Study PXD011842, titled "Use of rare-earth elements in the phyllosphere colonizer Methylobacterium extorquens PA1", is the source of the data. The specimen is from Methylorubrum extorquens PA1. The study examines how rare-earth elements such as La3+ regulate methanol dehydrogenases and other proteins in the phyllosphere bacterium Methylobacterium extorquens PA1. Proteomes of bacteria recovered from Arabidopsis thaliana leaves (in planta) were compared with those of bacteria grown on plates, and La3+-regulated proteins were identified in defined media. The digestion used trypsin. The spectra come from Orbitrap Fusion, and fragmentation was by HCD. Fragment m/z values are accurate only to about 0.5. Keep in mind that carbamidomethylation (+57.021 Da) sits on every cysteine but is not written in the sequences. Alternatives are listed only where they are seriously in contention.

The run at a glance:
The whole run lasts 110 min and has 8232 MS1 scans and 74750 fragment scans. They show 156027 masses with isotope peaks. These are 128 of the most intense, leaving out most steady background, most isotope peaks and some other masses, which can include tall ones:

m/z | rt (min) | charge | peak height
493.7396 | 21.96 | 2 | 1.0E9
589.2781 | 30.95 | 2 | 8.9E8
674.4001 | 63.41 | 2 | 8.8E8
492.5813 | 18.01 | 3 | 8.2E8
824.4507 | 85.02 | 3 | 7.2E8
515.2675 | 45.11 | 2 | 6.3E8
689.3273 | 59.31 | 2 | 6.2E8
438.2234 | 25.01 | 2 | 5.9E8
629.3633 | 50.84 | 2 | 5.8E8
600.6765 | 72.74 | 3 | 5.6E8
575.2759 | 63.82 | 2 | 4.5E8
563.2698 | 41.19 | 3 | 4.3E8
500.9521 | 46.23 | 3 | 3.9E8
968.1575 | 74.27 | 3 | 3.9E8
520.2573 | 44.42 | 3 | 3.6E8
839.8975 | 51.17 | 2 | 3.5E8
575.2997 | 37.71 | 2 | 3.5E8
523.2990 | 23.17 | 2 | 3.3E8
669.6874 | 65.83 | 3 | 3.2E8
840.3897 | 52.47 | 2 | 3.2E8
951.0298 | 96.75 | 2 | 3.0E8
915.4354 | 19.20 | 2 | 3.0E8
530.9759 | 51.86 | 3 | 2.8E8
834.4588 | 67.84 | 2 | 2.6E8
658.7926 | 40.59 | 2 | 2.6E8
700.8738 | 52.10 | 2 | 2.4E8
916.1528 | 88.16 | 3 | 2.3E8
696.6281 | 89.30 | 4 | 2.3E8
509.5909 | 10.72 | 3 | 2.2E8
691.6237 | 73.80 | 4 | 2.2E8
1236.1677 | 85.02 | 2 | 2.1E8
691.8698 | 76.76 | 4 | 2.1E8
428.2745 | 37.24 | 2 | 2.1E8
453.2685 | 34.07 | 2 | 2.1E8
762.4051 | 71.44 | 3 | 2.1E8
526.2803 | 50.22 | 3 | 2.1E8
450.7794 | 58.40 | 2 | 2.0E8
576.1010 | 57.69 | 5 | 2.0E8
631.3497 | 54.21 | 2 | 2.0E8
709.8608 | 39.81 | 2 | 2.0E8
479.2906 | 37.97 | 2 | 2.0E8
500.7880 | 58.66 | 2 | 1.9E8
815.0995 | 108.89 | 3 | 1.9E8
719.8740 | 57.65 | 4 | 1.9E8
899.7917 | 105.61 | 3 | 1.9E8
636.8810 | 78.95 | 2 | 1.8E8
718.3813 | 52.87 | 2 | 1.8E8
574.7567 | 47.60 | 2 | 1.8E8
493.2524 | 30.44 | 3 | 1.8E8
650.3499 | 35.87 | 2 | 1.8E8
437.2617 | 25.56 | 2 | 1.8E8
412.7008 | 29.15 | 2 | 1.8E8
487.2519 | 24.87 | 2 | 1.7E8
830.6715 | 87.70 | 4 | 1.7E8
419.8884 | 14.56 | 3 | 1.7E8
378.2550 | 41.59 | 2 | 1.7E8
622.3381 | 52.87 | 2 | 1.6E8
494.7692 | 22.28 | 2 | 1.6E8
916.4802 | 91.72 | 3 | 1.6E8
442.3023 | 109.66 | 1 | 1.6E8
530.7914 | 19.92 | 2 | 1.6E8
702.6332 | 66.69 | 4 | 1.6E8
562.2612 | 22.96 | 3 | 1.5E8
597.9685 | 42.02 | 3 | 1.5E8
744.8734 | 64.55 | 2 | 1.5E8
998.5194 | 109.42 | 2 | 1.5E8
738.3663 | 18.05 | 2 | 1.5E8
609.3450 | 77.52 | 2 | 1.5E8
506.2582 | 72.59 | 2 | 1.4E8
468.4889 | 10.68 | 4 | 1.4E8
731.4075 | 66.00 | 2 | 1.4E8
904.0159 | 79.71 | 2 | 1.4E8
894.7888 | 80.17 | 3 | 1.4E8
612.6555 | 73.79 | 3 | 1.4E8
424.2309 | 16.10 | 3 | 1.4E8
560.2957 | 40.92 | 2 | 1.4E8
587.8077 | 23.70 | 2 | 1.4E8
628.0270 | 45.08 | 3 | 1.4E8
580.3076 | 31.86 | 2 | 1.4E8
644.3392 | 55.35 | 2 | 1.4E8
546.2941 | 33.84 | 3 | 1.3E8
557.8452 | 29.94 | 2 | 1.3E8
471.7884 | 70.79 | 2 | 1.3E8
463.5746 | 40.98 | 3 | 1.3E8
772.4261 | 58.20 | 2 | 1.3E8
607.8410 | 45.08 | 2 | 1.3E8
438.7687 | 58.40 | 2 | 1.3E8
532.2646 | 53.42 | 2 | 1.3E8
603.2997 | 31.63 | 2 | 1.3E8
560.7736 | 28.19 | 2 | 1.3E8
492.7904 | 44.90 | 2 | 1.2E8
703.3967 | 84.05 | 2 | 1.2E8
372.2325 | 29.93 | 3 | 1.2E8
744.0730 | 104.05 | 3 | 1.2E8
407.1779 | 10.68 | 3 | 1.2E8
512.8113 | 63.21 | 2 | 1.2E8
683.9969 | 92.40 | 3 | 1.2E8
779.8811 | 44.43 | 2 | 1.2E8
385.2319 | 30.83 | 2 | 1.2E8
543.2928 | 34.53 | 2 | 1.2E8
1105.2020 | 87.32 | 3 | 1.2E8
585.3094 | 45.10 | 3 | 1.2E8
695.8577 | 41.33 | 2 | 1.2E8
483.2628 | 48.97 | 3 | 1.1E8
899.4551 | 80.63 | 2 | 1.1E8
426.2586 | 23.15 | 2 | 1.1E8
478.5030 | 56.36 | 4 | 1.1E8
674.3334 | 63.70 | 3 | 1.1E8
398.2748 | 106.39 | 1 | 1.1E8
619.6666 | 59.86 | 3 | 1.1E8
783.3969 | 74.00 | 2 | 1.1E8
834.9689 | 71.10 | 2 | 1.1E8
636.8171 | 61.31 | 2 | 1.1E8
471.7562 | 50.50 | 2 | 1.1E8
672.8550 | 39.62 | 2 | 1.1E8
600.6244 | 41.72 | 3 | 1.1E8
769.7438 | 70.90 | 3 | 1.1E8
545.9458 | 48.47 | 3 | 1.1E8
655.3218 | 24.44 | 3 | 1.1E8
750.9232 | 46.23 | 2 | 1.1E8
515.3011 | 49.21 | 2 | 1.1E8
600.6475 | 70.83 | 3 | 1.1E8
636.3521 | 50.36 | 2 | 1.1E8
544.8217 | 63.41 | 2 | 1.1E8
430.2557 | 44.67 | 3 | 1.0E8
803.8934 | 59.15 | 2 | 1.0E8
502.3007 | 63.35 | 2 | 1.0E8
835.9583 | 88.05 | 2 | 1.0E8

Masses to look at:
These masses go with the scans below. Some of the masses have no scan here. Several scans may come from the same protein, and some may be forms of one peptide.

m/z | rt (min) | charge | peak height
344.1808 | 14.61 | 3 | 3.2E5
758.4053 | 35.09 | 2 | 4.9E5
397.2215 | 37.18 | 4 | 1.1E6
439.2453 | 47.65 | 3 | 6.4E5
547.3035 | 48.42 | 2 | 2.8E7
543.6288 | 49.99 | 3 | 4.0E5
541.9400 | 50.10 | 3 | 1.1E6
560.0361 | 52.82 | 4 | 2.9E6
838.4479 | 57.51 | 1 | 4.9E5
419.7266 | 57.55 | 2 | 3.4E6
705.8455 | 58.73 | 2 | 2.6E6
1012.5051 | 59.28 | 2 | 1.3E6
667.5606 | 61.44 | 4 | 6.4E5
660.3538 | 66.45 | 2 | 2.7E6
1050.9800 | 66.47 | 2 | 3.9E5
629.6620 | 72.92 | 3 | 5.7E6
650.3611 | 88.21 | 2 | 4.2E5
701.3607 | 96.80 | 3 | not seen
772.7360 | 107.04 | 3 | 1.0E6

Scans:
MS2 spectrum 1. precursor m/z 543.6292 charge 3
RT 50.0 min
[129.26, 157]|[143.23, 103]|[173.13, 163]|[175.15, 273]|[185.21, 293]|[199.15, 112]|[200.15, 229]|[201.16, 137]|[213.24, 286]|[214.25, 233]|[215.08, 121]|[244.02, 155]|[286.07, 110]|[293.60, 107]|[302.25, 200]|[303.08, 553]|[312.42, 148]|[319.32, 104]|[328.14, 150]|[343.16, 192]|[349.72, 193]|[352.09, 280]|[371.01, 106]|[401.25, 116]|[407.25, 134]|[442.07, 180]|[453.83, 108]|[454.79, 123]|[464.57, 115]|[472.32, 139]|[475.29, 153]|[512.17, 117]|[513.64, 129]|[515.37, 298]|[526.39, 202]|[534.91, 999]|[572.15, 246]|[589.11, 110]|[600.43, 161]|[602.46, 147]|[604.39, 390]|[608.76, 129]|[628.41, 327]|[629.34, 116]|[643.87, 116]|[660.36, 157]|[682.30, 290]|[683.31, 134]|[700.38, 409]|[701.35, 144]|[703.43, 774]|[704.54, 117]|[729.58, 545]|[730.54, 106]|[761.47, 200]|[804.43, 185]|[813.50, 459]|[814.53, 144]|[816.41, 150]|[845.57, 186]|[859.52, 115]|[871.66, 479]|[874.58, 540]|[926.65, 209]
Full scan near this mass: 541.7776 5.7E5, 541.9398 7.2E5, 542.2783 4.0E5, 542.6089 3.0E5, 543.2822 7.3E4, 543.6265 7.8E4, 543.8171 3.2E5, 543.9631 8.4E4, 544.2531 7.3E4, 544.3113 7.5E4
Match: [Carbamyl]-NRGDLTILVEGDKR, leaning
Interpreted peaks: 175.15 (y_1), 303.08 (y_2 or y_5^2), 401.25 (y_3-NH3), 407.25 (b_7^2), 475.29 (y_4), 513.64 (b_9^2), 604.39 (y_5), 700.38 (b_6), 701.35 (b_6 isotope), 703.43 (y_6), 704.54 (y_6 isotope), 813.50 (b_7), 814.53 (b_7 isotope), 816.41 (y_7), 926.65 (b_8)

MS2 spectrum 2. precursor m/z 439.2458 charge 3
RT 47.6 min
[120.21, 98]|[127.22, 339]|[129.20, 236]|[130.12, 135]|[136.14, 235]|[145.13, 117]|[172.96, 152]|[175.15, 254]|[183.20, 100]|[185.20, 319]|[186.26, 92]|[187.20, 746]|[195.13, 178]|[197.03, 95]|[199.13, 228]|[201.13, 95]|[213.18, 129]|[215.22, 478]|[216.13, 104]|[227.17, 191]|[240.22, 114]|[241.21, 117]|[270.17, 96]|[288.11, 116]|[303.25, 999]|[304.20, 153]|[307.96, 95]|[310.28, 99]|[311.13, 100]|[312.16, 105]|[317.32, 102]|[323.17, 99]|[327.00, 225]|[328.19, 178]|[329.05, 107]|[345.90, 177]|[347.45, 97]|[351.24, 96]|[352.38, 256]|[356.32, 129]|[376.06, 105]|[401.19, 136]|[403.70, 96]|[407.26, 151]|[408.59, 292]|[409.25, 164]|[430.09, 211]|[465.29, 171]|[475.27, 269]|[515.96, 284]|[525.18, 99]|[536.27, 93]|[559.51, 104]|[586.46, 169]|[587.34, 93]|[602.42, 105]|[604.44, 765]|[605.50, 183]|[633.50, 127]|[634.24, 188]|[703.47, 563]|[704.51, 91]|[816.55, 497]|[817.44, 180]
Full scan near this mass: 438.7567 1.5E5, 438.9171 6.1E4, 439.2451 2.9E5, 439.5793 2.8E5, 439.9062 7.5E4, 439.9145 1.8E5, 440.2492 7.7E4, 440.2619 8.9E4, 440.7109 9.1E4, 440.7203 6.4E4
Match: GDLTILVEGDKR, confident
Interpreted peaks: 145.13 (a_2), 175.15 (y_1), 303.25 (y_2), 352.38 (y_6^2), 465.29 (y_8^2), 475.27 (y_4), 515.96 (y_9^2), 604.44 (y_5), 605.50 (y_5 isotope), 703.47 (y_6), 704.51 (y_6 isotope), 816.55 (y_7), 817.44 (y_7 isotope)

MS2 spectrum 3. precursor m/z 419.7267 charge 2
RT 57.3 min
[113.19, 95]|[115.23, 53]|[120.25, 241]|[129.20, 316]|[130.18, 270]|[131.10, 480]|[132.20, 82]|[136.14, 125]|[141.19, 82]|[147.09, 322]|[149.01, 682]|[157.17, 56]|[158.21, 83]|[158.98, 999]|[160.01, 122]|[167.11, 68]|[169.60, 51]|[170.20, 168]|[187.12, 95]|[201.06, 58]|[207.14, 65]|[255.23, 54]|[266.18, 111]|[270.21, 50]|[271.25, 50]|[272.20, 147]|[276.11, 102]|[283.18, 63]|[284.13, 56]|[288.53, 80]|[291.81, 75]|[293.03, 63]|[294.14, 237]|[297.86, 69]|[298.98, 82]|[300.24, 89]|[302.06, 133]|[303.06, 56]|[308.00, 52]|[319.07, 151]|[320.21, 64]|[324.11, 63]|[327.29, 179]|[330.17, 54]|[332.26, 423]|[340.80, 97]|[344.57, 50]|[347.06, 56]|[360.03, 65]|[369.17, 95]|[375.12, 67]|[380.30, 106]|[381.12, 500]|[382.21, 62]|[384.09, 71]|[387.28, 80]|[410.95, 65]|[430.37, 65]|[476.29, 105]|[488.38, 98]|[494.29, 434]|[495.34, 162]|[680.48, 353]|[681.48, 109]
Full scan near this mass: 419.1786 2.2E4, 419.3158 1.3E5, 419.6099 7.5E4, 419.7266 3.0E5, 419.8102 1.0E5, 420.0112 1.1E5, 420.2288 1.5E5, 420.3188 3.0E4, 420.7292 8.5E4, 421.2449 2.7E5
Match: GTWLSFK, confident
Interpreted peaks: 131.10 (a_2), 147.09 (y_1), 276.11 (y_2-H2O), 294.14 (y_2), 340.80 (y_5^2), 381.12 (y_3), 382.21 (y_3 isotope), 476.29 (y_4-H2O), 494.29 (y_4), 495.34 (y_4 isotope), 680.48 (y_5), 681.48 (y_5 isotope)

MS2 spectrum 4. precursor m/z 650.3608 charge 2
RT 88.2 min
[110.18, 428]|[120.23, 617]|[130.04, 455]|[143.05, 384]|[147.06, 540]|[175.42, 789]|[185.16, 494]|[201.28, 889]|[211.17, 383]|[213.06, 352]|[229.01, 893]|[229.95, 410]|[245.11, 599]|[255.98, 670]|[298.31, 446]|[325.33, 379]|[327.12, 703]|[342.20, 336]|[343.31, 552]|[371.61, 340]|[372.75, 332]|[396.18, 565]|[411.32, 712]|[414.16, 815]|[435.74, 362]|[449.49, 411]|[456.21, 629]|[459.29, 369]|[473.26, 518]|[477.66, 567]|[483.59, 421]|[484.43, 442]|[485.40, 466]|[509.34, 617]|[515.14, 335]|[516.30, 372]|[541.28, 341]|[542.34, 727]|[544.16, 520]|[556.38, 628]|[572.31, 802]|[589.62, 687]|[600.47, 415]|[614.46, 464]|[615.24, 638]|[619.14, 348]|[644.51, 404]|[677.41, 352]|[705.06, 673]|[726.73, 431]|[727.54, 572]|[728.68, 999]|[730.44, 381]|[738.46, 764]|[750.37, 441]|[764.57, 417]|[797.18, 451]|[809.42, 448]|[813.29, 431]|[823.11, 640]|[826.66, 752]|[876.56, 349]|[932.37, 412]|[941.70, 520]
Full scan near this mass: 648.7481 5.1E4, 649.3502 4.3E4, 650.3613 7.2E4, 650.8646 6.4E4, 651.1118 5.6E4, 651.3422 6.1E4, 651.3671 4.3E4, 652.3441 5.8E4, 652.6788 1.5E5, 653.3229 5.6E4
Match: DLNTQLAAARAR, tentative
Interpreted peaks: 201.28 (a_2), 343.31 (b_3), 473.26 (y_4), 572.31 (b_5), 615.24 (y_6), 728.68 (y_7)

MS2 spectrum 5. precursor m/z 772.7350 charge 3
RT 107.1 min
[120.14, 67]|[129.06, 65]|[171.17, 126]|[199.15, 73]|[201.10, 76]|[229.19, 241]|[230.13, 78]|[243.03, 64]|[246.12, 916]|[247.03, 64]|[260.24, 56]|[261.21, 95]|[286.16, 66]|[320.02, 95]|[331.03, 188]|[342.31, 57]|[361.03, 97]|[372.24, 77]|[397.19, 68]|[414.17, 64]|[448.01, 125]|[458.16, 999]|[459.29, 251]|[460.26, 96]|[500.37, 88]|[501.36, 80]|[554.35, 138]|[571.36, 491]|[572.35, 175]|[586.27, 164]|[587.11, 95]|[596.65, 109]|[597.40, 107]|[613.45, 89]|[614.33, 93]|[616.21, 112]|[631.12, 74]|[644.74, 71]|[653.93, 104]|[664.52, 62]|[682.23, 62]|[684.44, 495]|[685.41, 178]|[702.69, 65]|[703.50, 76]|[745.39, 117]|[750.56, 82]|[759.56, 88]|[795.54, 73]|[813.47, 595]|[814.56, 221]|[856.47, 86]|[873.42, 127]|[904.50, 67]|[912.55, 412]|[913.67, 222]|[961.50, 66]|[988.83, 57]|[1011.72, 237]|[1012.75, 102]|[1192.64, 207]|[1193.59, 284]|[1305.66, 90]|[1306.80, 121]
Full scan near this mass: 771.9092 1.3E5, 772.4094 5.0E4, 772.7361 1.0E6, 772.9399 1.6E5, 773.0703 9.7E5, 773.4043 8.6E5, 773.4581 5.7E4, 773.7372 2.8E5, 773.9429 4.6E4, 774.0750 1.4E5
Match: AK[Carbamyl]EELMQFDGLVVEILPDAR, tentative / [Carbamyl]-AKEELMQFDGLVVEILPDAR, doubtful
Interpreted peaks (top candidate): 120.14 (imm F), 229.19 (y_2-NH3), 243.03 (b_2), 246.12 (y_2), 286.16 (y_5^2), 372.24 (b_3), 458.16 (y_4), 459.29 (y_4 isotope), 571.36 (y_5), 572.35 (y_5 isotope), 596.65 (b_10^2), 614.33 (b_5), 684.44 (y_6), 685.41 (y_6 isotope), 745.39 (b_6), 795.54 (y_7-H2O), 813.47 (y_7), 814.56 (y_7 isotope), 856.47 (b_7-NH3), 873.42 (b_7), 912.55 (y_8), 913.67 (y_8 isotope), 1011.72 (y_9), 1012.75 (y_9 isotope), 1192.64 (b_10), 1305.66 (b_11)

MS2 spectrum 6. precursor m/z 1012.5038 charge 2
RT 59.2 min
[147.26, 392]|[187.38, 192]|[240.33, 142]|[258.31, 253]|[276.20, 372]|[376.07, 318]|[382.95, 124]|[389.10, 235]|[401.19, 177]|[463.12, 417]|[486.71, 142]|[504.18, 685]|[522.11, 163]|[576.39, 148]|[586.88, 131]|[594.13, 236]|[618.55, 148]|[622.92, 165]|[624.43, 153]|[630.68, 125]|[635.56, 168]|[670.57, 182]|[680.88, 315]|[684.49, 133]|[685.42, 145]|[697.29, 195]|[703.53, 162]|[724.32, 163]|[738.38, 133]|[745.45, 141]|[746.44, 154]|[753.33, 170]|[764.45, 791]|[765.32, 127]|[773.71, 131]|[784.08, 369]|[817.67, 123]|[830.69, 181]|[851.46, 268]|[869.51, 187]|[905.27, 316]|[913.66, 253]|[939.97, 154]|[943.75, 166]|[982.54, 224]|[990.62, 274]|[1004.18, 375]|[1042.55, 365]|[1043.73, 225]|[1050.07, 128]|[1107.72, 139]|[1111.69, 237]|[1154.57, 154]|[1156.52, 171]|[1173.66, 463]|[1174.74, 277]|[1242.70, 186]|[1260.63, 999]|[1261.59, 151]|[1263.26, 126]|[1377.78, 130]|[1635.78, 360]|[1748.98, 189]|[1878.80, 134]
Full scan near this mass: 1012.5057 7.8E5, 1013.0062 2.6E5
Match: TLAGDRVTVEMSPYDLEK, confident
Interpreted peaks: 147.26 (y_1), 258.31 (a_3), 276.20 (y_2), 504.18 (y_4), 685.42 (a_7), 746.44 (y_6-H2O), 764.45 (y_6), 765.32 (y_6 isotope), 784.08 (y_13^2), 851.46 (y_7), 905.27 (y_16^2), 913.66 (b_9), 982.54 (y_8), 1042.55 (b_10), 1043.73 (b_10 isotope), 1156.52 (b_11-NH3), 1173.66 (b_11), 1174.74 (b_11 isotope), 1242.70 (b_12-H2O), 1260.63 (b_12), 1261.59 (b_12 isotope), 1635.78 (b_15), 1748.98 (b_16)

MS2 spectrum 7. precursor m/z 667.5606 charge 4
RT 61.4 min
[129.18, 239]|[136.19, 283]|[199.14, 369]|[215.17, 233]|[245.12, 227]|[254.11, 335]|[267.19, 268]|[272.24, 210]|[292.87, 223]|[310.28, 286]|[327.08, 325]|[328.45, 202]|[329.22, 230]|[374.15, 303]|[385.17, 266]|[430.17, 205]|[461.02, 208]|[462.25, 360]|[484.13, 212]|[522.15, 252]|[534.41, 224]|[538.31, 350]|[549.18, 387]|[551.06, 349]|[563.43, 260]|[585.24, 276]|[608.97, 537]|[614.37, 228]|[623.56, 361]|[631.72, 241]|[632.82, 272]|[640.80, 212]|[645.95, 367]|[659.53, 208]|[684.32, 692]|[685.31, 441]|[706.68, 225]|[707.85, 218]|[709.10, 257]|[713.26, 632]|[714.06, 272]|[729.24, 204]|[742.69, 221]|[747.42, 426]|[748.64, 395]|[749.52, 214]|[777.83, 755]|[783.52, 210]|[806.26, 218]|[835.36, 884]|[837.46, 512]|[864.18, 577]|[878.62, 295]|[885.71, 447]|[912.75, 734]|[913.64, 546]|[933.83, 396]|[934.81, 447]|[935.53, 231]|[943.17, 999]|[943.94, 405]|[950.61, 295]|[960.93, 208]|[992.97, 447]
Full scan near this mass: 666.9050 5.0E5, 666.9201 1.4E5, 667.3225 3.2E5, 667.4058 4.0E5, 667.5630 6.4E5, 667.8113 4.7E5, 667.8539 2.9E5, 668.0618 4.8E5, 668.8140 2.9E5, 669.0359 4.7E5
Match: no peptide assigned

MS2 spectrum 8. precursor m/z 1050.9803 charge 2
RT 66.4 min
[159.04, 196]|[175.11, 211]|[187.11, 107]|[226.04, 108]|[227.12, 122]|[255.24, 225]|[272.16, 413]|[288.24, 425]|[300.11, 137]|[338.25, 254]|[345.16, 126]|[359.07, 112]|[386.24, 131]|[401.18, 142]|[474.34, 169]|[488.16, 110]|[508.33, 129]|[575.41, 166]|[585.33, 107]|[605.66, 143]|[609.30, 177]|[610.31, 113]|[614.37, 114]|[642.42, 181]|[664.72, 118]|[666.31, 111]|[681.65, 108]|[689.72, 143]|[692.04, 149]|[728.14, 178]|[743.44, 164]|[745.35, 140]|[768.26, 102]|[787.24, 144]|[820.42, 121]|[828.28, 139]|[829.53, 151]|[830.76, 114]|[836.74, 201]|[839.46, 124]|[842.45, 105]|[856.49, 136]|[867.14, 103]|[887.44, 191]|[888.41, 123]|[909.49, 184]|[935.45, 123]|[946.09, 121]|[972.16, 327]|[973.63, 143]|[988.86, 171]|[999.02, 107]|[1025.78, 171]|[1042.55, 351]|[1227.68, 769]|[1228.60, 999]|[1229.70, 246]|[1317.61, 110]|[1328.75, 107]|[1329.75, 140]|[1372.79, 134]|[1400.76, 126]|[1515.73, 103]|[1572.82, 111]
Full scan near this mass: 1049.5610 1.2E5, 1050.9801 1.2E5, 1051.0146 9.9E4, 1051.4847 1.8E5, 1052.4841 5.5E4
Match: WLTGEDATPENYDTAVYR, confident
Interpreted peaks: 175.11 (y_1), 272.16 (a_2), 300.11 (b_2), 338.25 (y_2), 401.18 (b_3), 508.33 (y_4), 609.30 (y_5), 614.37 (y_10^2), 745.35 (a_7), 856.49 (b_8-H2O), 887.44 (y_7), 888.41 (y_7 isotope), 1227.68 (y_10), 1328.75 (y_11)

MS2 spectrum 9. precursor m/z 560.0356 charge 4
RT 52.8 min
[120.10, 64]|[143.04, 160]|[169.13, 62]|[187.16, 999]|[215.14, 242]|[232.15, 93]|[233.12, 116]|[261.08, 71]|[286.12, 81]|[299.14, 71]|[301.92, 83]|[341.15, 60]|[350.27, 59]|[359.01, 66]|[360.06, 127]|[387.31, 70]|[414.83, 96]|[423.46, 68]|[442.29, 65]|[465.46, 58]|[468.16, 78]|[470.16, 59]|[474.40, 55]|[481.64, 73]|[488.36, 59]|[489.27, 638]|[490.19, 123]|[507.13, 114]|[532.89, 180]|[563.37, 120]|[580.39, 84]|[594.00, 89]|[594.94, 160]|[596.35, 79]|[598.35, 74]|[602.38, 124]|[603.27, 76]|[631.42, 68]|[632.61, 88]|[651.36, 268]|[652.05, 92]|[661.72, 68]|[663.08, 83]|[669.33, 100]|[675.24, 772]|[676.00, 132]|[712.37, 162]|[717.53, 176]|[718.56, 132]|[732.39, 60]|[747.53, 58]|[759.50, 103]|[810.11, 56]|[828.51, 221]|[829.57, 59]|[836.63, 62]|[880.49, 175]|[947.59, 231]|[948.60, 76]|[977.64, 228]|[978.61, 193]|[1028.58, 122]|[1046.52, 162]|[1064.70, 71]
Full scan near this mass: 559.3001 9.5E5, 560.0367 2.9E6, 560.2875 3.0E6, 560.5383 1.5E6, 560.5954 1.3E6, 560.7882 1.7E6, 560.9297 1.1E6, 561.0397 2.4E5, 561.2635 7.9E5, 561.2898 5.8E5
Relative to scan 6, this peptide measures about 213.12 Da heavier. Moved by the same mass: scan 6's y_2 to 489.27 (y_4 here), y_4 to 717.53 (y_6 here), y_6 to 977.64 (y_8 here), y_7 to 1064.70 (y_9 here).
Match: TLAGDRVTVEMSPYDLEKGR, confident
Interpreted peaks: 187.16 (a_2), 215.14 (b_2), 232.15 (y_2), 286.12 (b_3), 301.92 (y_5^2), 489.27 (y_4), 490.19 (y_4 isotope), 532.89 (y_9^2), 594.00 (y_15^3), 596.35 (b_6-H2O), 598.35 (y_10^2), 602.38 (y_5), 632.61 (y_16^3), 651.36 (y_17^3), 663.08 (y_11^2), 675.24 (y_18^3), 712.37 (y_12^2), 717.53 (y_6), 880.49 (y_7), 977.64 (y_8), 1046.52 (y_9-H2O), 1064.70 (y_9)

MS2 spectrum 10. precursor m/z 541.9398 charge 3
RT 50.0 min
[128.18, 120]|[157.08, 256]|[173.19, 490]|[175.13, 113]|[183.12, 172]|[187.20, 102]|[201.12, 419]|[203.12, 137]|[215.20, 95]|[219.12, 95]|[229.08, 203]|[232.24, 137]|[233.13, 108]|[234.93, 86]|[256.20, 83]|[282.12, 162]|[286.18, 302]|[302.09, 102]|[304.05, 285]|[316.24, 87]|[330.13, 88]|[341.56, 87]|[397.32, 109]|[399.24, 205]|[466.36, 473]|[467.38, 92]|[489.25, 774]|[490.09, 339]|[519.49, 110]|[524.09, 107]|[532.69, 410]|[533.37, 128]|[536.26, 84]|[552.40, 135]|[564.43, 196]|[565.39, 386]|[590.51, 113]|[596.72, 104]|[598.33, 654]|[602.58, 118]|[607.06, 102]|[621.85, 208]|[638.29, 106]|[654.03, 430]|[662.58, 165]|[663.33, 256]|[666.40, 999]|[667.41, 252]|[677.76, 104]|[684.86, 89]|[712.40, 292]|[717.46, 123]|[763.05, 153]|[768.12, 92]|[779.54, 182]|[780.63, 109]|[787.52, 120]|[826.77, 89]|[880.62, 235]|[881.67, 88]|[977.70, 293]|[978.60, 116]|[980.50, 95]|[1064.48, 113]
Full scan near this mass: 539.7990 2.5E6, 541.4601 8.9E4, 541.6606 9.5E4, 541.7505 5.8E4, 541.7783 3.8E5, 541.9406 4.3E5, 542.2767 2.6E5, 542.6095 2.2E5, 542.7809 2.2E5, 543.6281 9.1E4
Compared with scan 9, the neutral mass is about 613.32 Da lighter. The peaks in common include scan 9's y_5, y_6, y_7, y_8, y_9, y_9^2, y_10^2 and y_12^2.
Match: VTVEMSPYDLEKGR, confident
Interpreted peaks: 157.08 (y_1-H2O), 173.19 (a_2), 175.13 (y_1), 183.12 (b_2-H2O), 201.12 (b_2), 215.20 (y_2-NH3 or b_4^2), 232.24 (y_2), 489.25 (y_4), 490.09 (y_4 isotope), 532.69 (y_9^2), 536.26 (precursor-H2O^3), 598.33 (y_10^2), 602.58 (y_5), 654.03 (y_11-H2O^2), 712.40 (y_12^2), 717.46 (y_6), 763.05 (y_13^2), 880.62 (y_7), 881.67 (y_7 isotope), 977.70 (y_8), 978.60 (y_8 isotope), 1064.48 (y_9)

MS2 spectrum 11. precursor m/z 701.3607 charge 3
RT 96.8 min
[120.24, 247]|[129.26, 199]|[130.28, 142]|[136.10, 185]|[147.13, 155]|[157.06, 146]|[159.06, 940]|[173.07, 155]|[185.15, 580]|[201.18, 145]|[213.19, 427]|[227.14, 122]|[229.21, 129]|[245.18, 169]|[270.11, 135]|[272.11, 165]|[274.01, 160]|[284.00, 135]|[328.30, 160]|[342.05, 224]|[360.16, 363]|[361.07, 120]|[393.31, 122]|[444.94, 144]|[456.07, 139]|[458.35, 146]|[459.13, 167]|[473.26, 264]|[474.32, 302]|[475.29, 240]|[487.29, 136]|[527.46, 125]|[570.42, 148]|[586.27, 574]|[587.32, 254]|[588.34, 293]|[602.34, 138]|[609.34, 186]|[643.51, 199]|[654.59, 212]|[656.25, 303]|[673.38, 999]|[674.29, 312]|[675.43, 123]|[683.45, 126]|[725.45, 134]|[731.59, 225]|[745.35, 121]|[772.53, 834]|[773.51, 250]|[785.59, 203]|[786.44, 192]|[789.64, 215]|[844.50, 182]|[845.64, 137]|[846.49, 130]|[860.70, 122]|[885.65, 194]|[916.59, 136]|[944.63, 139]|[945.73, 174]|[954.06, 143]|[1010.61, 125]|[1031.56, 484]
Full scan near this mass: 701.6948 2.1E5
Match: [Carbamyl]-VKEGQAFIDWLVSPEGQR, leaning
Interpreted peaks: 120.24 (imm F), 136.10 (b_2^2), 157.06 (y_1-H2O), 159.06 (imm W), 229.21 (b_4^2), 245.18 (y_4^2), 360.16 (y_3), 361.07 (y_3 isotope), 586.27 (y_5), 587.32 (y_5 isotope), 609.34 (b_10^2), 656.25 (b_6), 673.38 (y_6), 674.29 (y_6 isotope), 772.53 (y_7), 773.51 (y_7 isotope), 885.65 (y_8), 916.59 (b_8 or y_16^2), 1031.56 (b_9)

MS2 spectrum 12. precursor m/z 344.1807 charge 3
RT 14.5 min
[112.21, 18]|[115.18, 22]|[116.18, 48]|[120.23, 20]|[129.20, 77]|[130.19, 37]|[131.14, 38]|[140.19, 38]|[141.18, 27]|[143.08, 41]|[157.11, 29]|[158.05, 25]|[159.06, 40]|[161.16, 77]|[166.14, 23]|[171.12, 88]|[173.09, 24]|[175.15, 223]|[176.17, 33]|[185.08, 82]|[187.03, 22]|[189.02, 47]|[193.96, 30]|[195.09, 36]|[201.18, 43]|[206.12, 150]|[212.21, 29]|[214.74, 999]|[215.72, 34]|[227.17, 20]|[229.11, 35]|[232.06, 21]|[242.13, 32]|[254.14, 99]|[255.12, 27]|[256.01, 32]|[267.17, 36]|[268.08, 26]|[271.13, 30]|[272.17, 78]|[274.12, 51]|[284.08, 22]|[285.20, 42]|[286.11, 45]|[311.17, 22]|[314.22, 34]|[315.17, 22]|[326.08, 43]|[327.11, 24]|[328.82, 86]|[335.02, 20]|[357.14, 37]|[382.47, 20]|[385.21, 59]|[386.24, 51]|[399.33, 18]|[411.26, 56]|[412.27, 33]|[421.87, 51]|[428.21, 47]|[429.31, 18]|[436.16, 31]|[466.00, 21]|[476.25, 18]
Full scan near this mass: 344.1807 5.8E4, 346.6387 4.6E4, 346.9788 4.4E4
Match: TSADLDPRR, confident
Interpreted peaks: 171.12 (b_2-H2O), 175.15 (y_1), 189.02 (b_2), 214.74 (y_3^2), 328.82 (y_5^2), 428.21 (y_3), 429.31 (y_3 isotope)

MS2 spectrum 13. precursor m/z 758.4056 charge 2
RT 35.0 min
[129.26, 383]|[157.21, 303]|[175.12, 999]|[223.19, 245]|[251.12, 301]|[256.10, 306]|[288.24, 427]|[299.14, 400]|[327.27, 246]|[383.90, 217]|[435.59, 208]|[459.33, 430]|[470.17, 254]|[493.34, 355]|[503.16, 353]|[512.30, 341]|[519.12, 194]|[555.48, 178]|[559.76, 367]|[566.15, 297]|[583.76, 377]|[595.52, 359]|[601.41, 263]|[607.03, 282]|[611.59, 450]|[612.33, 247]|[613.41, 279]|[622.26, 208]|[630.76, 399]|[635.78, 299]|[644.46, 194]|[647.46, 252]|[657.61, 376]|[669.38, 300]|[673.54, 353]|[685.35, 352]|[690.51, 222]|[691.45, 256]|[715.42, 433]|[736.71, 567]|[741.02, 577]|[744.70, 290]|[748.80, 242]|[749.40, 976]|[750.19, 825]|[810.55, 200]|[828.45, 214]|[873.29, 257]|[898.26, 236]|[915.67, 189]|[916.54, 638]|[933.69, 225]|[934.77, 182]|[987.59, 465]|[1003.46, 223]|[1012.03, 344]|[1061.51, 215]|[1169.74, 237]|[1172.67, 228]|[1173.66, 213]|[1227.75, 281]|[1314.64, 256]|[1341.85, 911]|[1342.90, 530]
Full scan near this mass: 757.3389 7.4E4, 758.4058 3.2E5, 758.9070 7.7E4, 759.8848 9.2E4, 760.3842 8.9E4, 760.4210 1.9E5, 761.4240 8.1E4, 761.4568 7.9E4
Match: AIAAGQAPFVSRGDR, confident
Interpreted peaks: 157.21 (a_2), 175.12 (y_1), 256.10 (b_3), 327.27 (b_4), 503.16 (y_4 or y_9^2), 512.30 (b_6), 595.52 (y_11^2), 630.76 (y_12^2), 749.40 (precursor-H2O^2), 810.55 (b_9-NH3), 933.69 (y_8), 1169.74 (b_12), 1172.67 (y_11-NH3), 1173.66 (y_11-NH3 isotope), 1314.64 (y_13-NH3), 1341.85 (b_14), 1342.90 (b_14 isotope)

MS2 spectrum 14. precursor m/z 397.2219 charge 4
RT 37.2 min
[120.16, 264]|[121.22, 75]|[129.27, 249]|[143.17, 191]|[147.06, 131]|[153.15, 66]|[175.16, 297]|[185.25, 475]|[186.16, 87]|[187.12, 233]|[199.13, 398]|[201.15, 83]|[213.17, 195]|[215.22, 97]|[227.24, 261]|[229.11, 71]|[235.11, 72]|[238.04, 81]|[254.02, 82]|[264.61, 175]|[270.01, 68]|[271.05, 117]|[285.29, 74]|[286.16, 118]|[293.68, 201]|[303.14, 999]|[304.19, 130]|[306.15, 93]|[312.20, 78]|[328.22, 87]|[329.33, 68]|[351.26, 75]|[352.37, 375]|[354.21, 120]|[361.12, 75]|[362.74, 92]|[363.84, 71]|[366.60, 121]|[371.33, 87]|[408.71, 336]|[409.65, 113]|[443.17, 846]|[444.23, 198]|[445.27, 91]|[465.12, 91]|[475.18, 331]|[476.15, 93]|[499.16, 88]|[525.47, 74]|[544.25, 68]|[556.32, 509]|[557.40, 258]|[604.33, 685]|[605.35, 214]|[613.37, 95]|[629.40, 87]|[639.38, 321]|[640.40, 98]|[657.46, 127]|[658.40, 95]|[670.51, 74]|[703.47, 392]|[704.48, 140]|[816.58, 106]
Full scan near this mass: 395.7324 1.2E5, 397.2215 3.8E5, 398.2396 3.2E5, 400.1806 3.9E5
Against scan 2, the neutral mass is about 270.14 Da heavier. Recurring here: that scan's y_1, y_2, y_4, y_5, y_6, y_6^2 and y_7.
Match: NRGDLTILVEGDKR, confident
Interpreted peaks: 175.16 (y_1), 271.05 (b_2), 285.29 (y_2-H2O), 286.16 (y_2-NH3), 303.14 (y_2), 328.22 (b_3), 352.37 (y_6^2), 408.71 (y_7^2), 443.17 (b_4), 444.23 (b_4 isotope), 475.18 (y_4), 476.15 (y_4 isotope), 556.32 (b_5 or b_10^2), 604.33 (y_5), 605.35 (y_5 isotope), 639.38 (b_6-H2O), 640.40 (b_6-H2O isotope), 657.46 (b_6), 703.47 (y_6), 704.48 (y_6 isotope), 816.58 (y_7)

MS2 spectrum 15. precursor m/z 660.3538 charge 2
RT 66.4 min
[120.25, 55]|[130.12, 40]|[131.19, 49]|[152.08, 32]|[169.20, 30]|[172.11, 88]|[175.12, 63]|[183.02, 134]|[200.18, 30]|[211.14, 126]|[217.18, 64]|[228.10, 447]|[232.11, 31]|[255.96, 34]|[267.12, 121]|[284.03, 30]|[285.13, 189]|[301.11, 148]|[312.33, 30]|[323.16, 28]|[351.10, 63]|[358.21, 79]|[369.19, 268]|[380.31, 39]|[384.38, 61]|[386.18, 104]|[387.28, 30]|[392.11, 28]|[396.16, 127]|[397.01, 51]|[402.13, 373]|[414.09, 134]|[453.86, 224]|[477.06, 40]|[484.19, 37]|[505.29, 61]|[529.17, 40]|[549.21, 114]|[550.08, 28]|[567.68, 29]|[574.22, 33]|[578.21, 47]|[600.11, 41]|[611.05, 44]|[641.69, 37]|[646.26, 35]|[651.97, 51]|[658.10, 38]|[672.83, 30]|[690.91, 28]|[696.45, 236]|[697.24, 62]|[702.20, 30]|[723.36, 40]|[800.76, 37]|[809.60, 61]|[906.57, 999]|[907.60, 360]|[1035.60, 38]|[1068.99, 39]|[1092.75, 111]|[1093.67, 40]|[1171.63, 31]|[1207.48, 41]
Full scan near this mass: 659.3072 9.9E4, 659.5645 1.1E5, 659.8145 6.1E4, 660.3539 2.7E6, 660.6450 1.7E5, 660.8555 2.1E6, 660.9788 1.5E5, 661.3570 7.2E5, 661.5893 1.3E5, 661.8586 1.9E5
Match: INGEPLFFPSAK, confident
Interpreted peaks: 120.25 (imm F), 130.12 (y_1-NH3), 211.14 (b_2-NH3), 228.10 (b_2), 267.12 (b_3-H2O), 285.13 (b_3), 386.18 (a_4), 396.16 (b_4-H2O), 402.13 (y_4), 414.09 (b_4), 453.86 (y_8^2), 549.21 (y_5), 550.08 (y_5 isotope), 696.45 (y_6), 809.60 (y_7), 906.57 (y_8), 907.60 (y_8 isotope), 1035.60 (y_9), 1092.75 (y_10), 1093.67 (y_10 isotope)

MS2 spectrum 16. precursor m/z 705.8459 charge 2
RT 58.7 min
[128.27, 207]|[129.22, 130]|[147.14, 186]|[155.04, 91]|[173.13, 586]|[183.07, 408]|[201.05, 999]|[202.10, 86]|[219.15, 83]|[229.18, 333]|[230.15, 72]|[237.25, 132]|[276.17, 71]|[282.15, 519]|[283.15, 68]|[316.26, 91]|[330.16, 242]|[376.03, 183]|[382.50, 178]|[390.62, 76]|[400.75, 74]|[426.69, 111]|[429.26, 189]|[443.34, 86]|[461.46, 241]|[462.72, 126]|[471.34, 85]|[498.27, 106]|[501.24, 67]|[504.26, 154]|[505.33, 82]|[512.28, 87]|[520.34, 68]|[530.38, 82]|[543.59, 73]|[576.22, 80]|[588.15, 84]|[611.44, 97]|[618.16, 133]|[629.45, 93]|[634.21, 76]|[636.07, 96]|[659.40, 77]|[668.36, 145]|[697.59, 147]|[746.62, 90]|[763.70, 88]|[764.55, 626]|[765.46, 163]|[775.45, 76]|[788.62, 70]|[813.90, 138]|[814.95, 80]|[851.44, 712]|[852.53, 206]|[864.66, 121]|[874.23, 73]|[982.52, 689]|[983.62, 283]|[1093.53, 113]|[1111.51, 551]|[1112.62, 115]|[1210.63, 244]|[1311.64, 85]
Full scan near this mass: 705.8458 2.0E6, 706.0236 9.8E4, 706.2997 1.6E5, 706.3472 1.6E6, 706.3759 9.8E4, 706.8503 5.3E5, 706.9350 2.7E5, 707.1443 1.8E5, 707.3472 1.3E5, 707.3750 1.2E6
Compared with scan 10, the neutral mass is about 213.12 Da lighter. The peaks in common include that scan's b_2. Shifted by that mass: that scan's y_4 to 276.17 (y_2 here), y_6 to 504.26 (y_4 here), y_8 to 764.55 (y_6 here), y_9 to 851.44 (y_7 here).
Match: VTVEMSPYDLEK, confident
Interpreted peaks: 147.14 (y_1), 173.13 (a_2), 183.07 (b_2-H2O), 201.05 (b_2), 276.17 (y_2), 282.15 (b_3-H2O), 426.69 (y_7^2), 429.26 (b_4), 504.26 (y_4), 764.55 (y_6), 765.46 (y_6 isotope), 851.44 (y_7), 852.53 (y_7 isotope), 982.52 (y_8), 983.62 (y_8 isotope), 1093.53 (y_9-H2O), 1111.51 (y_9), 1112.62 (y_9 isotope), 1210.63 (y_10), 1311.64 (y_11)

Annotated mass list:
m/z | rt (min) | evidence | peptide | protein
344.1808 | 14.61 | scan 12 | TSADLDPRR | FAD assembly factor SdhE (A0AAX3WCT3)
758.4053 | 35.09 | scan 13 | AIAAGQAPFVSRGDR | modB
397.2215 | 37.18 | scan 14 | NRGDLTILVEGDKR | modB
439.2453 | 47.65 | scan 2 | GDLTILVEGDKR | modB
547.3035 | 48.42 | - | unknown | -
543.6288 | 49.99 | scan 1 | [Carbamyl]-NRGDLTILVEGDKR (uncertain) | modB, if the peptide is right
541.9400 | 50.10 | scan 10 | VTVEMSPYDLEKGR | infA
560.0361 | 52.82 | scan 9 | TLAGDRVTVEMSPYDLEKGR | infA
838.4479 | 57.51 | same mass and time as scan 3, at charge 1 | GTWLSFK | modB
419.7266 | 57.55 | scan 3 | GTWLSFK | modB
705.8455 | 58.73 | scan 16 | VTVEMSPYDLEK | infA
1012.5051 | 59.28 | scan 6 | TLAGDRVTVEMSPYDLEK | infA
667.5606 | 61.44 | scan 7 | unknown | -
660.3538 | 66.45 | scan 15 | INGEPLFFPSAK | modB
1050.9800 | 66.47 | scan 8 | WLTGEDATPENYDTAVYR | FAD assembly factor SdhE (A0AAX3WCT3)
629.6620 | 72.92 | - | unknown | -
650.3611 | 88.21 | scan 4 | DLNTQLAAARAR (uncertain) | GumC family protein (A0AAX3WFK7), if the peptide is right
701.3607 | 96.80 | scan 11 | [Carbamyl]-VKEGQAFIDWLVSPEGQR (uncertain) | modB, if the peptide is right
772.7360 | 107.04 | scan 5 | AK[Carbamyl]EELMQFDGLVVEILPDAR (only a guess) | infA, if the peptide is right

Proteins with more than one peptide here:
- Scans 2, 3, 13, 14 and 15: 5 peptides of Molybdate or tungstate transport (modB, A0A2N9AQE1, Methylorubrum extorquens). These scans cover residues 132-146, 198-218 and 262-273 of its 275 residues. Scans 1 and 11 may belong here too.
- Scans 6, 9, 10 and 16: 4 peptides of Translation initiation factor IF-1 (infA, A0A1S1P2X5, Methylorubrum extorquens). These scans cover residues 47-66 of its 91 residues. Scan 5 may belong here too.
- Scans 8 and 12: 2 peptides of FAD assembly factor SdhE (KEC54_23345, A0AAX3WCT3, Methylorubrum extorquens). These scans cover residues 7-15 and 67-84 of its 98 residues.